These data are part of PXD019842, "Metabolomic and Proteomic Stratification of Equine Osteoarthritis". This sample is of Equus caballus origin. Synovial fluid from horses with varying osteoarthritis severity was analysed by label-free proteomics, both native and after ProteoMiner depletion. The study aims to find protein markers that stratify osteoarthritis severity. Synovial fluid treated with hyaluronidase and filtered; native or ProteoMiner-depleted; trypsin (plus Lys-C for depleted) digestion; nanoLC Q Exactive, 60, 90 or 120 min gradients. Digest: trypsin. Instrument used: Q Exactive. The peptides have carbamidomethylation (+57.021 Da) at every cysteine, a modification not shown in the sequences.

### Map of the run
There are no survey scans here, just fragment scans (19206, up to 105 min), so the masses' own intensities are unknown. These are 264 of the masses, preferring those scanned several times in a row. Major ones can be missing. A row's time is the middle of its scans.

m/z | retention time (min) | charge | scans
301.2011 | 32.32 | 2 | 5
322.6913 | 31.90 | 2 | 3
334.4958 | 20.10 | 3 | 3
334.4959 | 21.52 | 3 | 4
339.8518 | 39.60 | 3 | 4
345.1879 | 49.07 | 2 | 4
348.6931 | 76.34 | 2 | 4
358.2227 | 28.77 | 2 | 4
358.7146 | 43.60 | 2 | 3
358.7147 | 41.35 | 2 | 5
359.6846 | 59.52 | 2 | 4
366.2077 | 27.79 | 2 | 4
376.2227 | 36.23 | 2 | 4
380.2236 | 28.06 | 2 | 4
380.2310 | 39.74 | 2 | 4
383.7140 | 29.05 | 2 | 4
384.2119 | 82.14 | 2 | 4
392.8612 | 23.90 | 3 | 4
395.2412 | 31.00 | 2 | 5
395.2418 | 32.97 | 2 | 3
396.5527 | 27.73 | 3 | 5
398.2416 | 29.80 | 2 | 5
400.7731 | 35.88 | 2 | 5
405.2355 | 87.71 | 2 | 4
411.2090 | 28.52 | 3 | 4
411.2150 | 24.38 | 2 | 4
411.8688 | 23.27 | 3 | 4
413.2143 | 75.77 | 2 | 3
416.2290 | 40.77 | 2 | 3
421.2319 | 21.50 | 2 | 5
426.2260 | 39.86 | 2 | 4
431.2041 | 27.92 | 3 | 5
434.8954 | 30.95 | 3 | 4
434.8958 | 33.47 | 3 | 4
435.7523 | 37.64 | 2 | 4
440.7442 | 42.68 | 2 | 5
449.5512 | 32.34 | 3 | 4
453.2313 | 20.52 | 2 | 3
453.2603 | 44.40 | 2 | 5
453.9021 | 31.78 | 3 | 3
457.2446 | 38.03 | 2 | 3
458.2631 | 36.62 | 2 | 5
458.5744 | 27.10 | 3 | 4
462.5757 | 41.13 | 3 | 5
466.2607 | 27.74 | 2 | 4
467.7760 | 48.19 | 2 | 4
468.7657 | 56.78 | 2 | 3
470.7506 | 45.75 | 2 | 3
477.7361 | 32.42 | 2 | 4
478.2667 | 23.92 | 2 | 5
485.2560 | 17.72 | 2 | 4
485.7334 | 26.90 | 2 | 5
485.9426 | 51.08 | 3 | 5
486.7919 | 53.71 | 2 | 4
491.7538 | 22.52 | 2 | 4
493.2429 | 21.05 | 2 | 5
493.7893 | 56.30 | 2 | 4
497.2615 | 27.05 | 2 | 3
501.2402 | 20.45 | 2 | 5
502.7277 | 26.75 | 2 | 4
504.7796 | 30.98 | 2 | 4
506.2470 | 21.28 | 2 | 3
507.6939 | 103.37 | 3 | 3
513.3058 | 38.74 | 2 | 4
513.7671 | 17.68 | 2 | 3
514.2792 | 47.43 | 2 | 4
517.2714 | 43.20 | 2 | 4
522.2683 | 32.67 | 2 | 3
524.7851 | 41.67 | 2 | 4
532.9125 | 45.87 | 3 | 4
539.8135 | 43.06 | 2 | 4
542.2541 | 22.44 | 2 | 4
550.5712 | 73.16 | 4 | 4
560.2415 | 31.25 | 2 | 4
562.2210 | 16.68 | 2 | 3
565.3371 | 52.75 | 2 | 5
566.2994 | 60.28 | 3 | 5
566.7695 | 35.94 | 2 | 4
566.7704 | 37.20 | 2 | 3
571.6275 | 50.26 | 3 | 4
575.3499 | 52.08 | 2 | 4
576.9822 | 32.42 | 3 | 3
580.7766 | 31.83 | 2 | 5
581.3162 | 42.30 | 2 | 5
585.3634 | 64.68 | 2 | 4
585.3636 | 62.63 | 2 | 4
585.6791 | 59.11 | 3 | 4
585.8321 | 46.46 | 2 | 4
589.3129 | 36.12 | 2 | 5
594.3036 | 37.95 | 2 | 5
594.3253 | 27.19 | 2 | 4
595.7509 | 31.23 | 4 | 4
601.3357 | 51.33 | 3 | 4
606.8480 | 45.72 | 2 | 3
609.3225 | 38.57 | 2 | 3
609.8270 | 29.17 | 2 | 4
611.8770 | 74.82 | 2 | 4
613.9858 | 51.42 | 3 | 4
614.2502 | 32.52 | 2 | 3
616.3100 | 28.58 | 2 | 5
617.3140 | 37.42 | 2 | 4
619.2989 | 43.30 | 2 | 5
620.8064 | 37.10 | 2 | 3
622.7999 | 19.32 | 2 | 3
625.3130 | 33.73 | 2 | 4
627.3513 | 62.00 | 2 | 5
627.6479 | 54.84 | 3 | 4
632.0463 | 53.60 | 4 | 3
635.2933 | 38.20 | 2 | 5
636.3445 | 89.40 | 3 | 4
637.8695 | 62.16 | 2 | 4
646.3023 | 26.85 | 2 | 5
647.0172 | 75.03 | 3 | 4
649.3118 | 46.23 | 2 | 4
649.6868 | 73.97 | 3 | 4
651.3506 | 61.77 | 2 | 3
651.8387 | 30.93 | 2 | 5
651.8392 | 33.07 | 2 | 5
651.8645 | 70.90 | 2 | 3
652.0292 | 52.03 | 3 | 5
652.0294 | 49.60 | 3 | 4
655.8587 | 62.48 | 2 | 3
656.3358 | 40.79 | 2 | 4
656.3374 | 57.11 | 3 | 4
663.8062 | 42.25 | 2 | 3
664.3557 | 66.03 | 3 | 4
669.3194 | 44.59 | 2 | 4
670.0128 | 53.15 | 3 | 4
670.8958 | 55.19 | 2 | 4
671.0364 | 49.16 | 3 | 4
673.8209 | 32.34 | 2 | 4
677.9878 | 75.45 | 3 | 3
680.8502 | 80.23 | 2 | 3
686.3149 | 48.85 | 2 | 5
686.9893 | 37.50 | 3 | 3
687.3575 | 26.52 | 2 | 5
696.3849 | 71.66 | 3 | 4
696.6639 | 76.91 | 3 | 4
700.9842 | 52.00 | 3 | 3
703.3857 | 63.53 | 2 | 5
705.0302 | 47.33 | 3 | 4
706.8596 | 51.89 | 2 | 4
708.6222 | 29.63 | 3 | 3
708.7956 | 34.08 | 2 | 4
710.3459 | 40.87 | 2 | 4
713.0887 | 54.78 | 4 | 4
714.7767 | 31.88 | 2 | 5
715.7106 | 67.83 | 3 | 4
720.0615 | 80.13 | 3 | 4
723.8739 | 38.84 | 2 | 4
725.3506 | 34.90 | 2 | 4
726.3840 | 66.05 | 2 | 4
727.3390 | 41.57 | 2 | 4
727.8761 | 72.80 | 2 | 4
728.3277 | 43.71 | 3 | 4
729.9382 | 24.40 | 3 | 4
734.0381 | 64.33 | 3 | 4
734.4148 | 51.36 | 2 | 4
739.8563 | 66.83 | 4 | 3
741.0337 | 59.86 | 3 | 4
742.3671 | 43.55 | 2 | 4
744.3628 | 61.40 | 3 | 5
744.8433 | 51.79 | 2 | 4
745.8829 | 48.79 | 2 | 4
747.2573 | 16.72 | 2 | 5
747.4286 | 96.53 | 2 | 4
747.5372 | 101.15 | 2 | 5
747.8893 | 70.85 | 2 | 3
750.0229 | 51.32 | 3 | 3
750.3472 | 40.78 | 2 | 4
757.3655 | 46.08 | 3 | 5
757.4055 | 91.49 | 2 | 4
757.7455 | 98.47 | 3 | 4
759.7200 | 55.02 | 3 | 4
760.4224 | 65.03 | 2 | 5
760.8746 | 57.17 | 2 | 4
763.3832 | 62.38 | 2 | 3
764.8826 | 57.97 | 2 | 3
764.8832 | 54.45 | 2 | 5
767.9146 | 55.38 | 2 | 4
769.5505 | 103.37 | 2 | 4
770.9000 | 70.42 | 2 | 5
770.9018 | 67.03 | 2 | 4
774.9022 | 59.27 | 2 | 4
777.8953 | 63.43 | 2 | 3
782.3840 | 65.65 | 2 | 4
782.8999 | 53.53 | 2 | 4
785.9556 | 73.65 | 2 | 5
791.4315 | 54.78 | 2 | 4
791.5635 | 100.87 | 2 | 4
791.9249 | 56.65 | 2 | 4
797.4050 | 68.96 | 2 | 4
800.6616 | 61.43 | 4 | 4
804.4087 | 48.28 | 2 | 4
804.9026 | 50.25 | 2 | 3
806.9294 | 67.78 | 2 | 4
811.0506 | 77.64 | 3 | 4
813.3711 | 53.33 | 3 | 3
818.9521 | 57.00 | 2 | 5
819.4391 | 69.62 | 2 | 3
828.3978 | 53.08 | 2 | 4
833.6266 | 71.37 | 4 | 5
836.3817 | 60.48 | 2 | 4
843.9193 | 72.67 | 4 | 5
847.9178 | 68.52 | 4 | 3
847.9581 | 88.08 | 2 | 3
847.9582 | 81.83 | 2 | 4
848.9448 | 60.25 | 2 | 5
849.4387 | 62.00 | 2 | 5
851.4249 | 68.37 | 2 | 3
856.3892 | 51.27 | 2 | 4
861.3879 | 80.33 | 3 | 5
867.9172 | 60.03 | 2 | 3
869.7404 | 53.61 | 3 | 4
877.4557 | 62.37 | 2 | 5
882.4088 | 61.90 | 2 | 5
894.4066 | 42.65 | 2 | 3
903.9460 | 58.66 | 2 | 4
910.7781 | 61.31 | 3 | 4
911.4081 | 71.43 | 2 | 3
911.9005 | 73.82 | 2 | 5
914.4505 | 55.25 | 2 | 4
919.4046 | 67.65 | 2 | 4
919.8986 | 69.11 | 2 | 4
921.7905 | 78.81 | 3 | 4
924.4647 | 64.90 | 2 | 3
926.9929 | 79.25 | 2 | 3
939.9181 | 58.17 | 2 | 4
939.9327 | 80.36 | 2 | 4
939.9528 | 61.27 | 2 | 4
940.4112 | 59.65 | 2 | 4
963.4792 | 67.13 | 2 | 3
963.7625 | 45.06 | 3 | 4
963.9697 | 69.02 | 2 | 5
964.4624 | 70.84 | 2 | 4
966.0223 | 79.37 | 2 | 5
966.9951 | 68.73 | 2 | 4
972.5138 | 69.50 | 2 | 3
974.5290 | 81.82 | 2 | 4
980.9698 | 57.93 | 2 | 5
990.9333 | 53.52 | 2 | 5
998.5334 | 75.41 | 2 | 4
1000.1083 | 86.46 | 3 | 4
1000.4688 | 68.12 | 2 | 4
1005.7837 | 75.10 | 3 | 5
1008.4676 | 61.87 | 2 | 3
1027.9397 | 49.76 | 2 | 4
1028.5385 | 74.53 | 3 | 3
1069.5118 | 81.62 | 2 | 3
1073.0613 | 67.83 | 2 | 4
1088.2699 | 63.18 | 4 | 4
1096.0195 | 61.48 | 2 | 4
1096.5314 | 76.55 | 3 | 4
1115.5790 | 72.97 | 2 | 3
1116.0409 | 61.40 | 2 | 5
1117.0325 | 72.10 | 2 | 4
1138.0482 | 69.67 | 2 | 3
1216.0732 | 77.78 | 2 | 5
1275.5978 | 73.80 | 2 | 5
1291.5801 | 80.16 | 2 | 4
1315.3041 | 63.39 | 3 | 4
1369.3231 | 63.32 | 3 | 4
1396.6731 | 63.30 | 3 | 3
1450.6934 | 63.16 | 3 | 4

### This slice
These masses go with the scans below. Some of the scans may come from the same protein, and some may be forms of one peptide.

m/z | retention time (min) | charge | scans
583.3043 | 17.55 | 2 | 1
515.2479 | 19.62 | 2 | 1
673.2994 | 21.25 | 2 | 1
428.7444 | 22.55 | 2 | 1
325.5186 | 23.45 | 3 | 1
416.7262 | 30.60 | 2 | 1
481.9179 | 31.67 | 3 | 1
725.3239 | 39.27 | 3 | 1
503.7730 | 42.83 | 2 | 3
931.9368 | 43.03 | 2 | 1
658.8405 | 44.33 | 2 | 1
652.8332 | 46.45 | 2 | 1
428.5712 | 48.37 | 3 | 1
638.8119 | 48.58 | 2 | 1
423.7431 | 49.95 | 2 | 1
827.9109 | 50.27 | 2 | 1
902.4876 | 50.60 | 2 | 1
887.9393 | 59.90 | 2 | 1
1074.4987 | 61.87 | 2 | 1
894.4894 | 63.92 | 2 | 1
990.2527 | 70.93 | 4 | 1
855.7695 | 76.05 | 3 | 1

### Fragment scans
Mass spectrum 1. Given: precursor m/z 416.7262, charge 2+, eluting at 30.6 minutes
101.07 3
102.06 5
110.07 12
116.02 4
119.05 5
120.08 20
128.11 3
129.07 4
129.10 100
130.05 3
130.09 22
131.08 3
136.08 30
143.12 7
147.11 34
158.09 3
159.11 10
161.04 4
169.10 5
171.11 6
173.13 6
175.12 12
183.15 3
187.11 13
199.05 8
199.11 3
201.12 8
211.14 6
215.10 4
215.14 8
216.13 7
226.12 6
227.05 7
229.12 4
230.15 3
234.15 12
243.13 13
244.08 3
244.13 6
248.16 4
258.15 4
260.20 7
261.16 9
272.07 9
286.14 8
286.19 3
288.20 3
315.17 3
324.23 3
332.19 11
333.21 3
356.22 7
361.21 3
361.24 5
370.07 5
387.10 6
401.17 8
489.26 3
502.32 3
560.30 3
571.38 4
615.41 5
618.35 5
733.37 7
Proposed sequence: VDGLDVSK (98%)
Protein: Cytoplasmic dynein 1 heavy chain 1 (DYNC1H1, A0A9L0TRH1)
Labelled peaks:
- 129.10: y_1-H2O
- 130.09: y_1-NH3
- 147.11: y_1
- 187.11: a_2
- 215.10: b_2
- 216.13: y_2-H2O
- 234.15: y_2
- 244.13: a_3
- 286.14: internal-DGL
- 333.21: y_3
- 401.17: internal-DGLD
- 618.35: y_6
- 733.37: y_7

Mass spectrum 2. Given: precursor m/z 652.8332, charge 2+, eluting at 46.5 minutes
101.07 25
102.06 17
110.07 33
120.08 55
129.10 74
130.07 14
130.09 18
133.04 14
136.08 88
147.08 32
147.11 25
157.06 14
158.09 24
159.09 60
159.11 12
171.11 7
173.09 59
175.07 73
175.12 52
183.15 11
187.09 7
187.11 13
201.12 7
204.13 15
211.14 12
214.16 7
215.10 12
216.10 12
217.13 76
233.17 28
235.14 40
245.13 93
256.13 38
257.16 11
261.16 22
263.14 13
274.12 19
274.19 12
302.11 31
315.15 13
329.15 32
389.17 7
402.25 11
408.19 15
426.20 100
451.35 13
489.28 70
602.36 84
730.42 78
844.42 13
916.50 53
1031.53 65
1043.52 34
Proposed sequence: SSVDWQISQVR (99%)
Protein: Argininosuccinate lyase (ASL, A0A9L0RJP7)
Labelled peaks:
- 101.07: imm. Q
- 147.08: a_2
- 157.06: b_2-H2O
- 158.09: y_1-NH3
- 159.09: imm. W
- 175.07: b_2
- 175.12: y_1
- 256.13: b_3-H2O
- 257.16: y_2-NH3
- 274.19: y_2
- 389.17: b_4
- 402.25: y_3
- 489.28: y_4
- 602.36: y_5
- 730.42: y_6
- 916.50: y_7
- 1031.53: y_8

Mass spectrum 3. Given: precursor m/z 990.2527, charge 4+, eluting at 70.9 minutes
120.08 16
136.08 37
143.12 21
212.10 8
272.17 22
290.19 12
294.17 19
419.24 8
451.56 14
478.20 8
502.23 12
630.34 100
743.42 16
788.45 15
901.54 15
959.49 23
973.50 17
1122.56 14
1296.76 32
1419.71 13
Proposed sequence: HRPQVAVICGSGLGGLTNQLTQAQSFDYSEIPNFPR (90%)
Protein: Purine nucleoside phosphorylase (LOC100072592, F7AZD1)
Labelled peaks:
- 120.08: imm. F
- 136.08: imm. Y
- 212.10: internal-PN
- 272.17: y_2
- 294.17: b_2
- 419.24: y_3
- 478.20: internal-QSFD
- 630.34: y_5
- 743.42: y_6
- 788.45: b_7
- 901.54: b_8
- 959.49: y_8
- 973.50: b_19^2
- 1122.56: y_9

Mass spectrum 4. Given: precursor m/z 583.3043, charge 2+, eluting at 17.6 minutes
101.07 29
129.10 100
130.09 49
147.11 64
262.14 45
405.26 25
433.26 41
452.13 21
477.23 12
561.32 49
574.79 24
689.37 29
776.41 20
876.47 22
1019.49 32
Proposed sequence: RYIQQSQDK (99%)
Protein: RING-type E3 ubiquitin transferase (TRIM25, F6TYY3)
Labelled peaks:
- 101.07: imm. Q
- 129.10: y_1-H2O
- 130.09: y_1-NH3
- 147.11: y_1
- 262.14: y_2
- 405.26: a_3
- 433.26: b_3
- 477.23: y_4
- 561.32: b_4
- 574.79: parent-NH3^2
- 689.37: b_5
- 776.41: b_6
- 1019.49: b_8

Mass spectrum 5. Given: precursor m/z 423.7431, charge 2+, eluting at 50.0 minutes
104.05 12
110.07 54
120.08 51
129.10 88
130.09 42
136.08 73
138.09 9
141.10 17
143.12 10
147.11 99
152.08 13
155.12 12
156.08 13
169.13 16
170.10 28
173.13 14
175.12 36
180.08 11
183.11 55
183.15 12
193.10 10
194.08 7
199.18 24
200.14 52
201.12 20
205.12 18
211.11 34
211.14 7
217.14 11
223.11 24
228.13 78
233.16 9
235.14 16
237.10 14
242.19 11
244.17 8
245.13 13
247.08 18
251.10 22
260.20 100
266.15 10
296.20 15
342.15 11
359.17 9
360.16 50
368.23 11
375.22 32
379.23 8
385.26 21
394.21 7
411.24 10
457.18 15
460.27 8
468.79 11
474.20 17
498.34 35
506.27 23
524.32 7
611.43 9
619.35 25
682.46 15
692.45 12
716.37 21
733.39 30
Proposed sequence: LNLMDIK (99%)
Protein: Ras GTPase-activating-like protein IQGAP1 (IQGAP1, A0A3Q2HXB2)
Labelled peaks:
- 104.05: imm. M
- 129.10: y_1-H2O
- 130.09: y_1-NH3
- 147.11: y_1
- 200.14: a_2
- 211.11: b_2-NH3
- 228.13: b_2
- 242.19: y_2-H2O
- 260.20: y_2
- 359.17: internal-NLM
- 360.16: internal-LMD
- 375.22: y_3
- 474.20: internal-NLMD
- 506.27: y_4
- 619.35: y_5
- 716.37: y_6-NH3
- 733.39: y_6

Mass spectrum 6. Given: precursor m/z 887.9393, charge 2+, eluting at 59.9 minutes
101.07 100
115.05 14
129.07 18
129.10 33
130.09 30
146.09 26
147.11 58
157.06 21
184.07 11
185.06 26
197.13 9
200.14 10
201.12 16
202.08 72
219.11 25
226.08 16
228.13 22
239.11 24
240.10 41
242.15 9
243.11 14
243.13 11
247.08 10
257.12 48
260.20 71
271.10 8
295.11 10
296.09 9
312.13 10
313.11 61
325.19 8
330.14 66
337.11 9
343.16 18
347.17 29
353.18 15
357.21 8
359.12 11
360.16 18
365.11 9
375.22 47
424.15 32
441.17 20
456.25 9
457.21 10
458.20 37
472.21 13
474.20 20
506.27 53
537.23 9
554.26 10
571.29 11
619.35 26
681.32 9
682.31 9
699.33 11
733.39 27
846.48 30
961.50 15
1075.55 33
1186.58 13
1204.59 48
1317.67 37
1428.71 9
Against scan 5, this peptide measures about 928.39 Da heavier. The peaks in common include that scan's y_1, y_2, y_3, y_4, y_5 and y_6.
Proposed sequence: SNQQLENDLNLMDIK (99%)
Protein: Ras GTPase-activating-like protein IQGAP1 (IQGAP1, A0A3Q2HXB2)
Labelled peaks:
- 101.07: imm. Q
- 129.10: y_1-H2O
- 130.09: y_1-NH3
- 147.11: y_1
- 184.07: b_2-H2O
- 185.06: b_2-NH3
- 200.14: internal-LN-CO
- 202.08: b_2
- 228.13: internal-LN
- 242.15: internal-QL
- 243.11: internal-NQ
- 243.13: internal-LE
- 247.08: internal-MD
- 257.12: internal-QQ
- 260.20: y_2
- 312.13: b_3-H2O
- 313.11: b_3-NH3
- 330.14: b_3
- 343.16: internal-NDL
- 357.21: y_3-H2O
- 359.12: internal-END
- 360.16: internal-LMD
- 375.22: y_3
- 441.17: b_4-NH3
- 456.25: internal-DLNL
- 457.21: internal-NDLN
- 458.20: b_4
- 472.21: internal-LEND
- 474.20: internal-NLMD
- 506.27: y_4
- 554.26: b_5-NH3
- 571.29: b_5
- 619.35: y_5
- 733.39: y_6
- 846.48: y_7
- 961.50: y_8
- 1075.55: y_9
- 1186.58: y_10-H2O
- 1204.59: y_10
- 1317.67: y_11
- 1428.71: y_12-NH3

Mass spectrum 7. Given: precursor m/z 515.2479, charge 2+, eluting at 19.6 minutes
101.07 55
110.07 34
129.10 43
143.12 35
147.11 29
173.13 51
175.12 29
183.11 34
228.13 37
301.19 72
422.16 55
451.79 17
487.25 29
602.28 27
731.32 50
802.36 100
Proposed sequence: GAVAEDGEGPK (99%)
Protein: DNA-(apurinic or apyrimidinic site) endonuclease (APEX1, A0A9L0RWG4)
Labelled peaks:
- 101.07: a_2
- 129.10: y_1-H2O
- 147.11: y_1
- 228.13: b_3
- 301.19: y_3
- 487.25: y_5
- 602.28: y_6
- 731.32: y_7
- 802.36: y_8

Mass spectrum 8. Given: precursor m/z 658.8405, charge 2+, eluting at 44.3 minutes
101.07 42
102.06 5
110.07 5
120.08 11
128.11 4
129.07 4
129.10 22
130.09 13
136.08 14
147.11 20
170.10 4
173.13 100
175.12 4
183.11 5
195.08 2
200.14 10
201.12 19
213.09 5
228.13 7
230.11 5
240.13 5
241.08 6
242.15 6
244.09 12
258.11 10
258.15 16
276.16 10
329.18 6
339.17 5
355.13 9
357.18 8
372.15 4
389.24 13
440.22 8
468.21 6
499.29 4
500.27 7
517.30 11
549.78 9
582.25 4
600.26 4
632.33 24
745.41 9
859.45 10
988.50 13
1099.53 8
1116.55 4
Proposed sequence: SLQENIDQLEK (99%)
Protein: Guanylate binding protein family member 6 (GBP6, A0A3Q2LTG3)
Labelled peaks:
- 101.07: imm. Q
- 102.06: imm. E
- 129.10: y_1-H2O
- 130.09: y_1-NH3
- 147.11: y_1
- 173.13: a_2
- 183.11: b_2-H2O
- 200.14: internal-NI-CO
- 201.12: b_2
- 228.13: internal-NI
- 230.11: internal-QE-CO
- 242.15: internal-LQ
- 244.09: internal-EN
- 258.11: internal-QE
- 258.15: y_2-H2O
- 276.16: y_2
- 329.18: b_3
- 339.17: internal-ENI-H2O
- 357.18: internal-ENI
- 372.15: internal-QEN
- 389.24: y_3
- 440.22: b_4-H2O
- 499.29: y_4-H2O
- 500.27: y_4-NH3
- 517.30: y_4
- 549.78: y_9-H2O^2
- 632.33: y_5
- 745.41: y_6
- 859.45: y_7
- 988.50: y_8
- 1099.53: y_9-NH3
- 1116.55: y_9

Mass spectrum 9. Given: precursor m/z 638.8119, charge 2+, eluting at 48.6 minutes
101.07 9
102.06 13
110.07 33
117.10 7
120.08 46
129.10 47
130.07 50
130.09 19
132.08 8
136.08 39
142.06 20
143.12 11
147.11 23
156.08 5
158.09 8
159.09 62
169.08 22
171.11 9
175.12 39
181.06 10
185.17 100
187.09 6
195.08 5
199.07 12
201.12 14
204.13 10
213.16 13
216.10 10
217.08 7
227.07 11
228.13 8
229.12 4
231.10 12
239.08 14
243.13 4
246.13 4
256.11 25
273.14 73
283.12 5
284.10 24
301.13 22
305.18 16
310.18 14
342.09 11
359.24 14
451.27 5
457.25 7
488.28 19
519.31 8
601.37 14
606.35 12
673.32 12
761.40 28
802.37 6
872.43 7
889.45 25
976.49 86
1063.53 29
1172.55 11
Proposed sequence: NWSQCIELAR (99%)
Protein: Ubiquitin-like modifier-activating enzyme 6 (UBA6, F6SA09)
Labelled peaks:
- 101.07: imm. Q
- 102.06: imm. E
- 158.09: y_1-NH3
- 159.09: imm. W
- 175.12: y_1
- 273.14: a_2
- 283.12: b_2-H2O
- 284.10: b_2-NH3
- 301.13: b_2
- 359.24: y_3
- 488.28: y_4
- 601.37: y_5
- 761.40: y_6
- 872.43: y_7-NH3
- 889.45: y_7
- 976.49: y_8

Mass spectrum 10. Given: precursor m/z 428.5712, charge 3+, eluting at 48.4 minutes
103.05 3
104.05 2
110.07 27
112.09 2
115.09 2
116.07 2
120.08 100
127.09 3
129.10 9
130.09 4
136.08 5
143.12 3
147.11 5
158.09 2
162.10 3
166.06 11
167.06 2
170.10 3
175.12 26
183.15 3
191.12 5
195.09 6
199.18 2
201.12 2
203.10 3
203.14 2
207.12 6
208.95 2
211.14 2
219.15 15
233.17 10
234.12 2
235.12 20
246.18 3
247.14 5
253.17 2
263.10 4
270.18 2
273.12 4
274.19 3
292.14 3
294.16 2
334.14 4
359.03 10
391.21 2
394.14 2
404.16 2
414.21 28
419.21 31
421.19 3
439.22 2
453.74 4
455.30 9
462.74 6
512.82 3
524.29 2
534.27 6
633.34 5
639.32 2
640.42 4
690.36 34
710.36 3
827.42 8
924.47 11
Proposed sequence: VFIPHGVIMDR (99%)
Protein: Hypoxanthine phosphoribosyltransferase (HPRT1, F6SZG4)
Labelled peaks:
- 104.05: imm. M
- 110.07: imm. H
- 112.09: imm. R-NH3
- 120.08: imm. F
- 158.09: y_1-NH3
- 175.12: y_1
- 183.15: internal-IP-CO
- 195.09: internal-HG
- 207.12: internal-PH-CO
- 211.14: internal-IP
- 219.15: a_2
- 235.12: internal-PH
- 247.14: b_2
- 270.18: internal-GVI
- 273.12: y_2-NH3
- 292.14: internal-PHG
- 294.16: internal-HGV
- 391.21: internal-PHGV
- 404.16: y_3-NH3
- 414.21: y_7^2
- 421.19: y_3
- 453.74: y_8-H2O^2
- 462.74: y_8^2
- 534.27: y_4
- 633.34: y_5
- 690.36: y_6
- 827.42: y_7
- 924.47: y_8

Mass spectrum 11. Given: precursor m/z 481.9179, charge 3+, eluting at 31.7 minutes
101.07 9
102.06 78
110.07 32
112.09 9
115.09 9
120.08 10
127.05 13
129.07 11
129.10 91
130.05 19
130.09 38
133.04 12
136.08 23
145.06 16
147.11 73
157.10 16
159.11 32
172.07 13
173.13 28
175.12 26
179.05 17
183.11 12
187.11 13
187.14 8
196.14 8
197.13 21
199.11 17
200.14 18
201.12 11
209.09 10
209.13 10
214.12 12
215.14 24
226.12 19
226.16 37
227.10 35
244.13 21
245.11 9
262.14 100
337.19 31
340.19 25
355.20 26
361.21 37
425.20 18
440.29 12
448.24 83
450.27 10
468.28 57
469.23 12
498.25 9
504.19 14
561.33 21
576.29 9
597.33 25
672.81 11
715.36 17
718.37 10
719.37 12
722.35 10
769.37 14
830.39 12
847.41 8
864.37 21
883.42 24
Proposed sequence: KPEIEN(deam)GNLSVDK (90%)
Protein: Sushi domain-containing protein (LOC106783161, F6YWC0)
Labelled peaks:
- 102.06: imm. E
- 129.10: y_1-H2O
- 130.09: y_1-NH3
- 147.11: y_1
- 159.11: internal-SV-CO
- 172.07: internal-GN
- 173.13: internal-LS-CO
- 183.11: internal-LS-H2O
- 187.11: internal-SV
- 199.11: internal-PE-CO
- 201.12: internal-LS
- 209.09: internal-PE-H2O
- 209.13: b_2-NH3
- 226.16: b_2
- 227.10: internal-PE
- 244.13: y_2-H2O
- 245.11: y_2-NH3
- 262.14: y_2
- 337.19: b_3-H2O
- 340.19: internal-PEI
- 355.20: b_3
- 361.21: y_3
- 440.29: a_4
- 448.24: y_4
- 450.27: b_4-H2O
- 468.28: b_4
- 469.23: internal-PEIE
- 561.33: y_5
- 597.33: b_5
- 715.36: y_7-NH3
- 769.37: b_7
- 830.39: y_8-NH3
- 847.41: y_8
- 883.42: b_8

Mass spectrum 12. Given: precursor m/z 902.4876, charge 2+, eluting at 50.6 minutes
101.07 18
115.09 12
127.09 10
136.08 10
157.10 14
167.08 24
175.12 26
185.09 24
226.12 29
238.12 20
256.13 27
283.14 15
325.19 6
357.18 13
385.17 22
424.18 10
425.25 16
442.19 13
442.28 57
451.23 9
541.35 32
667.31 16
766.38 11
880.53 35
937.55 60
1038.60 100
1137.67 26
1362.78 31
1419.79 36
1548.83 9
Proposed sequence: PSAEGPQVTGPIEVPVAR (99%)
Protein: Cysteine-rich protein 2 (CRIP2, A0A3Q2H843)
Labelled peaks:
- 101.07: imm. Q
- 157.10: a_2
- 167.08: b_2-H2O
- 175.12: y_1
- 185.09: b_2
- 226.12: internal-PQ
- 238.12: b_3-H2O
- 256.13: b_3
- 283.14: internal-GPQ
- 325.19: internal-PQV
- 357.18: a_4
- 385.17: b_4
- 424.18: b_5-H2O
- 425.25: y_4-NH3
- 442.19: b_5
- 442.28: y_4
- 541.35: y_5
- 667.31: b_7
- 766.38: b_8
- 880.53: y_8
- 937.55: y_9
- 1038.60: y_10
- 1137.67: y_11
- 1362.78: y_13
- 1419.79: y_14
- 1548.83: y_15

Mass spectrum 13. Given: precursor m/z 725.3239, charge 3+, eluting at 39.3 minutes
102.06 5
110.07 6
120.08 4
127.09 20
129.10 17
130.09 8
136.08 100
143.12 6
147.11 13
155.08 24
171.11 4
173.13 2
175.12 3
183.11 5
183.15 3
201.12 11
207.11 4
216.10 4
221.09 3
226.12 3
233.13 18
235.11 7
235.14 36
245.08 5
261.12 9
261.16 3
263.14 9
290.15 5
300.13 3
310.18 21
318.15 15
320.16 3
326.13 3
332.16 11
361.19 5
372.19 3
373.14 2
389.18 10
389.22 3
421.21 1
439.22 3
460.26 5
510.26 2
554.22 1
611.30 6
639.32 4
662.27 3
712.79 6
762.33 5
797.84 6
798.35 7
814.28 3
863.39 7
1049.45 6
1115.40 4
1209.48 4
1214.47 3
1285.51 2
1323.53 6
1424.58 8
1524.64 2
Proposed sequence: VYGPYAVTNCGEHDTAEYK (99%)
Protein: Tyrosine-protein phosphatase non-receptor type (PTPN6, F6U9W6)
Labelled peaks:
- 102.06: imm. E
- 110.07: imm. H
- 127.09: internal-GP-CO
- 129.10: y_1-H2O
- 130.09: y_1-NH3
- 136.08: imm. Y
- 143.12: internal-AV-CO
- 147.11: y_1
- 155.08: internal-GP
- 171.11: internal-AV
- 173.13: internal-VT-CO
- 183.11: internal-VT-H2O
- 201.12: internal-VT
- 207.11: internal-YA-CO
- 216.10: internal-TN
- 221.09: internal-YG
- 233.13: internal-PY-CO
- 235.11: internal-YA
- 235.14: a_2
- 261.12: internal-PY
- 263.14: b_2
- 310.18: y_2
- 318.15: internal-YGP
- 320.16: b_3
- 332.16: internal-PYA
- 389.18: internal-GPYA
- 421.21: y_3-H2O
- 439.22: y_3
- 510.26: y_4
- 611.30: y_5
- 662.27: y_11^2
- 712.79: y_12^2
- 762.33: y_13^2
- 797.84: y_14^2
- 798.35: y_14^2 iso1
- 863.39: y_7
- 1049.45: y_9
- 1209.48: y_10
- 1323.53: y_11
- 1424.58: y_12

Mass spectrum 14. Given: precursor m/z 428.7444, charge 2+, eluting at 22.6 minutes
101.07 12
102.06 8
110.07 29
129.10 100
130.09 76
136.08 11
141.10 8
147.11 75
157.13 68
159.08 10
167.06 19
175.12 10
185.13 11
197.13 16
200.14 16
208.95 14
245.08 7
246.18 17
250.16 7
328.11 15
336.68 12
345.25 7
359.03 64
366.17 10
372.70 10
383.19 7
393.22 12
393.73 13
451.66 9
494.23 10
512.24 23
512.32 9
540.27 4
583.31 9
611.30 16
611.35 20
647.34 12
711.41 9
Proposed sequence: PGEVEVVK (98%)
Protein: Mitogen-activated protein kinase (MAPK3, F7C0M6)
Labelled peaks:
- 102.06: imm. E
- 129.10: y_1-H2O
- 130.09: y_1-NH3
- 147.11: y_1
- 246.18: y_2
- 345.25: y_3
- 383.19: b_4
- 494.23: b_5-H2O
- 512.24: b_5

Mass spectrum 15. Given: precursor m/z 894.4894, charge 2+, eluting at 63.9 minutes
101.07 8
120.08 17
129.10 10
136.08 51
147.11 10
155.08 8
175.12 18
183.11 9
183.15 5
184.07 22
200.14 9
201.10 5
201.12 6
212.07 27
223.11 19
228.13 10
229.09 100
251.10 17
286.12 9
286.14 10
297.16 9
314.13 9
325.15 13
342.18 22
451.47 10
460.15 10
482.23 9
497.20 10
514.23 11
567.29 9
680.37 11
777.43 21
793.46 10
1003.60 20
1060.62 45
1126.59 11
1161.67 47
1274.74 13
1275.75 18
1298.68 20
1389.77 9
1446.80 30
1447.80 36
Proposed sequence: NNIGDITGPIILQTYR (99%)
Protein: Neutrophil cytosolic factor 1 (NCF1, A0A9L0QYV6)
Labelled peaks:
- 101.07: imm. Q
- 136.08: imm. Y
- 155.08: internal-GP
- 175.12: y_1
- 200.14: internal-NI-CO
- 201.10: a_2
- 212.07: b_2-NH3
- 228.13: internal-NI
- 229.09: b_2
- 286.14: internal-IGD
- 325.15: b_3-NH3
- 342.18: b_3
- 497.20: b_5-NH3
- 514.23: b_5
- 567.29: y_4
- 680.37: y_5
- 793.46: y_6
- 1003.60: y_8
- 1060.62: y_9
- 1161.67: y_10
- 1274.74: y_11
- 1275.75: y_11 iso1
- 1389.77: y_12
- 1446.80: y_13
- 1447.80: y_13 iso1

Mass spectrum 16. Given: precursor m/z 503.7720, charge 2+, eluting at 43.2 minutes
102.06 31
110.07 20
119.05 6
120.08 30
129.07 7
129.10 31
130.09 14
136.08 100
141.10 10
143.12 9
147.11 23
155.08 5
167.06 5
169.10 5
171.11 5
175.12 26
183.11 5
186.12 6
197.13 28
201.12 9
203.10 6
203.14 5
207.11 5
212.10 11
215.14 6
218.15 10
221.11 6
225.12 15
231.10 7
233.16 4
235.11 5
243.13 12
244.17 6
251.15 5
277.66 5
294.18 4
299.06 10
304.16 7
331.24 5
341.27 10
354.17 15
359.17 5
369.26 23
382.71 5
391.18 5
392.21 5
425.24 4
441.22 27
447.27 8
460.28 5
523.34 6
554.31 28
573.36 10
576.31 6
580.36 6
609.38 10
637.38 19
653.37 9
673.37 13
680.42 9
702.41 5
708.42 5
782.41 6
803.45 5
Proposed sequence: (pyro)-QIEVLHER (99%)
Protein: AIG1-type G domain-containing protein (A0A3Q2L588)
Labelled peaks:
- 102.06: imm. E
- 110.07: imm. H
- 175.12: y_1
- 197.13: a_2
- 207.11: b_2-H2O
- 225.12: b_2
- 277.66: y_4^2
- 304.16: y_2
- 354.17: b_3
- 382.71: y_6-H2O^2
- 441.22: y_3
- 554.31: y_4
- 653.37: y_5
- 782.41: y_6

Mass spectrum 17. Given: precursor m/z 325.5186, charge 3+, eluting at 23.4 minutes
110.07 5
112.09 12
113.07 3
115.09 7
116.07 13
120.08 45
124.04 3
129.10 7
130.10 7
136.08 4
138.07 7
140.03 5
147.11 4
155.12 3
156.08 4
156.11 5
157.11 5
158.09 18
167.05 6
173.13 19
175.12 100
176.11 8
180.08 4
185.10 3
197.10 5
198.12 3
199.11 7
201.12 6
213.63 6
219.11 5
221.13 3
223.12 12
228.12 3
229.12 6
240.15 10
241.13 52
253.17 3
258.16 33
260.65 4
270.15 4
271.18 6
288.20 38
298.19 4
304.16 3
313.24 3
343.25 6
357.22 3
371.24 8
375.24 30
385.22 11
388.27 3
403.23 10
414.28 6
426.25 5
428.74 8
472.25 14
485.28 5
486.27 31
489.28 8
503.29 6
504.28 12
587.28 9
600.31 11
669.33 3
Proposed sequence: TRLDNSIR (99%)
Protein: Ras GTPase-activating-like protein IQGAP1 (IQGAP1, A0A3Q2HXB2)
Labelled peaks:
- 112.09: imm. R-NH3
- 157.11: y_1-H2O
- 158.09: y_1-NH3
- 173.13: internal-SI-CO
- 175.12: y_1
- 201.12: internal-SI
- 229.12: internal-LD
- 240.15: b_2-H2O
- 241.13: b_2-NH3
- 258.16: b_2
- 271.18: y_2-NH3
- 288.20: y_2
- 343.25: a_3
- 357.22: y_3-H2O
- 371.24: b_3
- 375.24: y_3
- 385.22: internal-RLD
- 428.74: y_7-NH3^2
- 472.25: y_4-NH3
- 486.27: b_4
- 489.28: y_4
- 587.28: y_5-NH3
- 600.31: b_5
- 669.33: b_6-H2O

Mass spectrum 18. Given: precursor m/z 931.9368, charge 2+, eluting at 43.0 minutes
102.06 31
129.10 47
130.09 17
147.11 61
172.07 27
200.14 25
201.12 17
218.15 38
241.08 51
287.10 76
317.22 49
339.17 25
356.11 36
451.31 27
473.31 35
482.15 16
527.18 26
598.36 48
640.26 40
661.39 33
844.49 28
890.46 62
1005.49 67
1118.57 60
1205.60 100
Proposed sequence: EEDGNLSLDGGDSTGVVAK (99%)
Protein: Transcription intermediary factor 1-beta (TRIM28, A0A3Q2I129)
Labelled peaks:
- 102.06: a_1
- 129.10: y_1-H2O
- 130.09: y_1-NH3
- 147.11: y_1
- 172.07: internal-GN
- 200.14: y_2-H2O
- 201.12: y_2-NH3
- 218.15: y_2
- 241.08: b_2-H2O
- 287.10: internal-DGN
- 317.22: y_3
- 356.11: b_3-H2O
- 473.31: y_5
- 527.18: b_5-H2O
- 640.26: b_6-H2O
- 661.39: y_7
- 890.46: y_10
- 1005.49: y_11
- 1118.57: y_12
- 1205.60: y_13

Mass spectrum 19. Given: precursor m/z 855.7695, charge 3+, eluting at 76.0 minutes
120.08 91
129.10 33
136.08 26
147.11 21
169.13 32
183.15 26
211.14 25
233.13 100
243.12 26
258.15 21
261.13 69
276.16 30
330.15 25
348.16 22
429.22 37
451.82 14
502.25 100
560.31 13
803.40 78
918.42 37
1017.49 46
Proposed sequence: M(ox)ISVLPLFTSENTVVDGPFPEEK (90%)
Protein: NHL repeat-containing protein 2 (NHLRC2, A0A9L0QZZ4)
Labelled peaks:
- 120.08: imm. F
- 129.10: y_1-H2O
- 147.11: y_1
- 183.15: internal-LP-CO
- 211.14: internal-LP
- 233.13: a_2
- 243.12: b_2-H2O
- 258.15: y_2-H2O
- 261.13: b_2
- 276.16: y_2
- 330.15: b_3-H2O
- 348.16: b_3
- 429.22: b_4-H2O
- 502.25: y_4
- 560.31: b_5
- 803.40: y_7
- 918.42: y_8
- 1017.49: y_9

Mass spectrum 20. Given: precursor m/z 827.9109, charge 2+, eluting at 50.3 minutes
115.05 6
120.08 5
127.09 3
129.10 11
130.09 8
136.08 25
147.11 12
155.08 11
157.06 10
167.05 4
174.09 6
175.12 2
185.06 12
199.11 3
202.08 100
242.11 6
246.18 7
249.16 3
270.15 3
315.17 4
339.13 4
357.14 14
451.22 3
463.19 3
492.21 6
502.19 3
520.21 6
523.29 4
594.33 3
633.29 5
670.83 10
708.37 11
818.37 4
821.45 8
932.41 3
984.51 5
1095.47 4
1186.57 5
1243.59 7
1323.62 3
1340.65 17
Proposed sequence: SNIPGSDYINANYVK (99%)
Protein: Tyrosine-protein phosphatase non-receptor type (PTPN6, F6U9W6)
Labelled peaks:
- 127.09: internal-PG-CO
- 129.10: y_1-H2O
- 130.09: y_1-NH3
- 136.08: imm. Y
- 147.11: y_1
- 155.08: internal-PG
- 174.09: a_2
- 185.06: b_2-NH3
- 202.08: b_2
- 242.11: internal-PGS
- 246.18: y_2
- 315.17: b_3
- 357.14: internal-PGSD
- 463.19: internal-NANY
- 520.21: internal-PGSDY
- 523.29: y_4
- 594.33: y_5
- 633.29: internal-PGSDYI
- 670.83: y_12^2
- 708.37: y_6
- 821.45: y_7
- 984.51: y_8
- 1186.57: y_10
- 1243.59: y_11
- 1323.62: y_12-NH3
- 1340.65: y_12

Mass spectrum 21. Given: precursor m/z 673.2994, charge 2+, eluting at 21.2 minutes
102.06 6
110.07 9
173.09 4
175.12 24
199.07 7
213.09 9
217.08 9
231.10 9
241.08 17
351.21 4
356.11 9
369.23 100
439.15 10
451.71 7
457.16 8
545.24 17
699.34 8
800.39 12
Proposed sequence: EEDTATGTGDPPR (90%)
Protein: Ubiquitin carboxyl-terminal hydrolase (USP5, A0A9L0TP77)
Labelled peaks:
- 102.06: a_1
- 173.09: internal-TA
- 175.12: y_1
- 199.07: internal-DT-H2O
- 213.09: internal-DP
- 217.08: internal-DT
- 231.10: a_2
- 241.08: b_2-H2O
- 351.21: y_3-H2O
- 356.11: b_3-H2O
- 369.23: y_3
- 457.16: b_4-H2O
- 699.34: y_7
- 800.39: y_8

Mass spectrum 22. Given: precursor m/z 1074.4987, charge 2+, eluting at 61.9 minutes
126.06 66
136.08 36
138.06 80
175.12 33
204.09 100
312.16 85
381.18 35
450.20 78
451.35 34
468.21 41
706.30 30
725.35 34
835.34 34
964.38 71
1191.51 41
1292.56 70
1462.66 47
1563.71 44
Proposed sequence: (pyro)-QLSSSVTGLTNIEEENCQR (99%)
Protein: Ras GTPase-activating-like protein IQGAP1 (IQGAP1, A0A3Q2HXB2)
Labelled peaks:
- 175.12: y_1
- 312.16: b_3
- 381.18: b_4-H2O
- 468.21: b_5-H2O
- 706.30: y_5
- 725.35: b_8-H2O
- 835.34: y_6
- 964.38: y_7
- 1191.51: y_9
- 1292.56: y_10
- 1462.66: y_12
- 1563.71: y_13

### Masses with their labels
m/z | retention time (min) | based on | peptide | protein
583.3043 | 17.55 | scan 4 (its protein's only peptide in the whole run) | RYIQQSQDK | TRIM25 (rests on one peptide)
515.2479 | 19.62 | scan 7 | GAVAEDGEGPK | APEX1
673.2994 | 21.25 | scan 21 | EEDTATGTGDPPR | USP5
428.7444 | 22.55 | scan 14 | PGEVEVVK | MAPK3
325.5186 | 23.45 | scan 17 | TRLDNSIR | IQGAP1
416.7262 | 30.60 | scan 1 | VDGLDVSK | DYNC1H1
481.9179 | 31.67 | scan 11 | KPEIEN(deam)GNLSVDK | Sushi domain-containing protein (F6YWC0)
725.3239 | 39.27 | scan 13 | VYGPYAVTNCGEHDTAEYK | PTPN6
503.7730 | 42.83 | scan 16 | (pyro)-QIEVLHER | AIG1-type G domain-containing protein (A0A3Q2L588)
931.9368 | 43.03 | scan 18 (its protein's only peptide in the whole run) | EEDGNLSLDGGDSTGVVAK | TRIM28 (rests on one peptide)
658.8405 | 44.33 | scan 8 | SLQENIDQLEK | GBP6
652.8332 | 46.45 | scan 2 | SSVDWQISQVR | ASL
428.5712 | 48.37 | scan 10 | VFIPHGVIMDR | HPRT1
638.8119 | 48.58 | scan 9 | NWSQCIELAR | UBA6
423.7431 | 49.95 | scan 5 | LNLMDIK | IQGAP1
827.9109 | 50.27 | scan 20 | SNIPGSDYINANYVK | PTPN6
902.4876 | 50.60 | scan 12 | PSAEGPQVTGPIEVPVAR | CRIP2
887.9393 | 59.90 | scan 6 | SNQQLENDLNLMDIK | IQGAP1
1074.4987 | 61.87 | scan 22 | (pyro)-QLSSSVTGLTNIEEENCQR | IQGAP1
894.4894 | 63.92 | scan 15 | NNIGDITGPIILQTYR | NCF1
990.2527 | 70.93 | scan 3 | HRPQVAVICGSGLGGLTNQLTQAQSFDYSEIPNFPR | Purine nucleoside phosphorylase (F7AZD1)
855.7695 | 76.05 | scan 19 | M(ox)ISVLPLFTSENTVVDGPFPEEK | NHLRC2

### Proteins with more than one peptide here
- Scans 5, 6, 17 and 22: 4 peptides of Ras GTPase-activating-like protein IQGAP1 (IQGAP1, A0A3Q2HXB2). These scans cover residues 670-688, 1094-1108 and 1321-1328 of its 1849 residues.
- Scans 13 and 20: 2 peptides of Tyrosine-protein phosphatase non-receptor type (PTPN6, F6U9W6). These scans cover residues 296-310 and 375-393 of its 597 residues.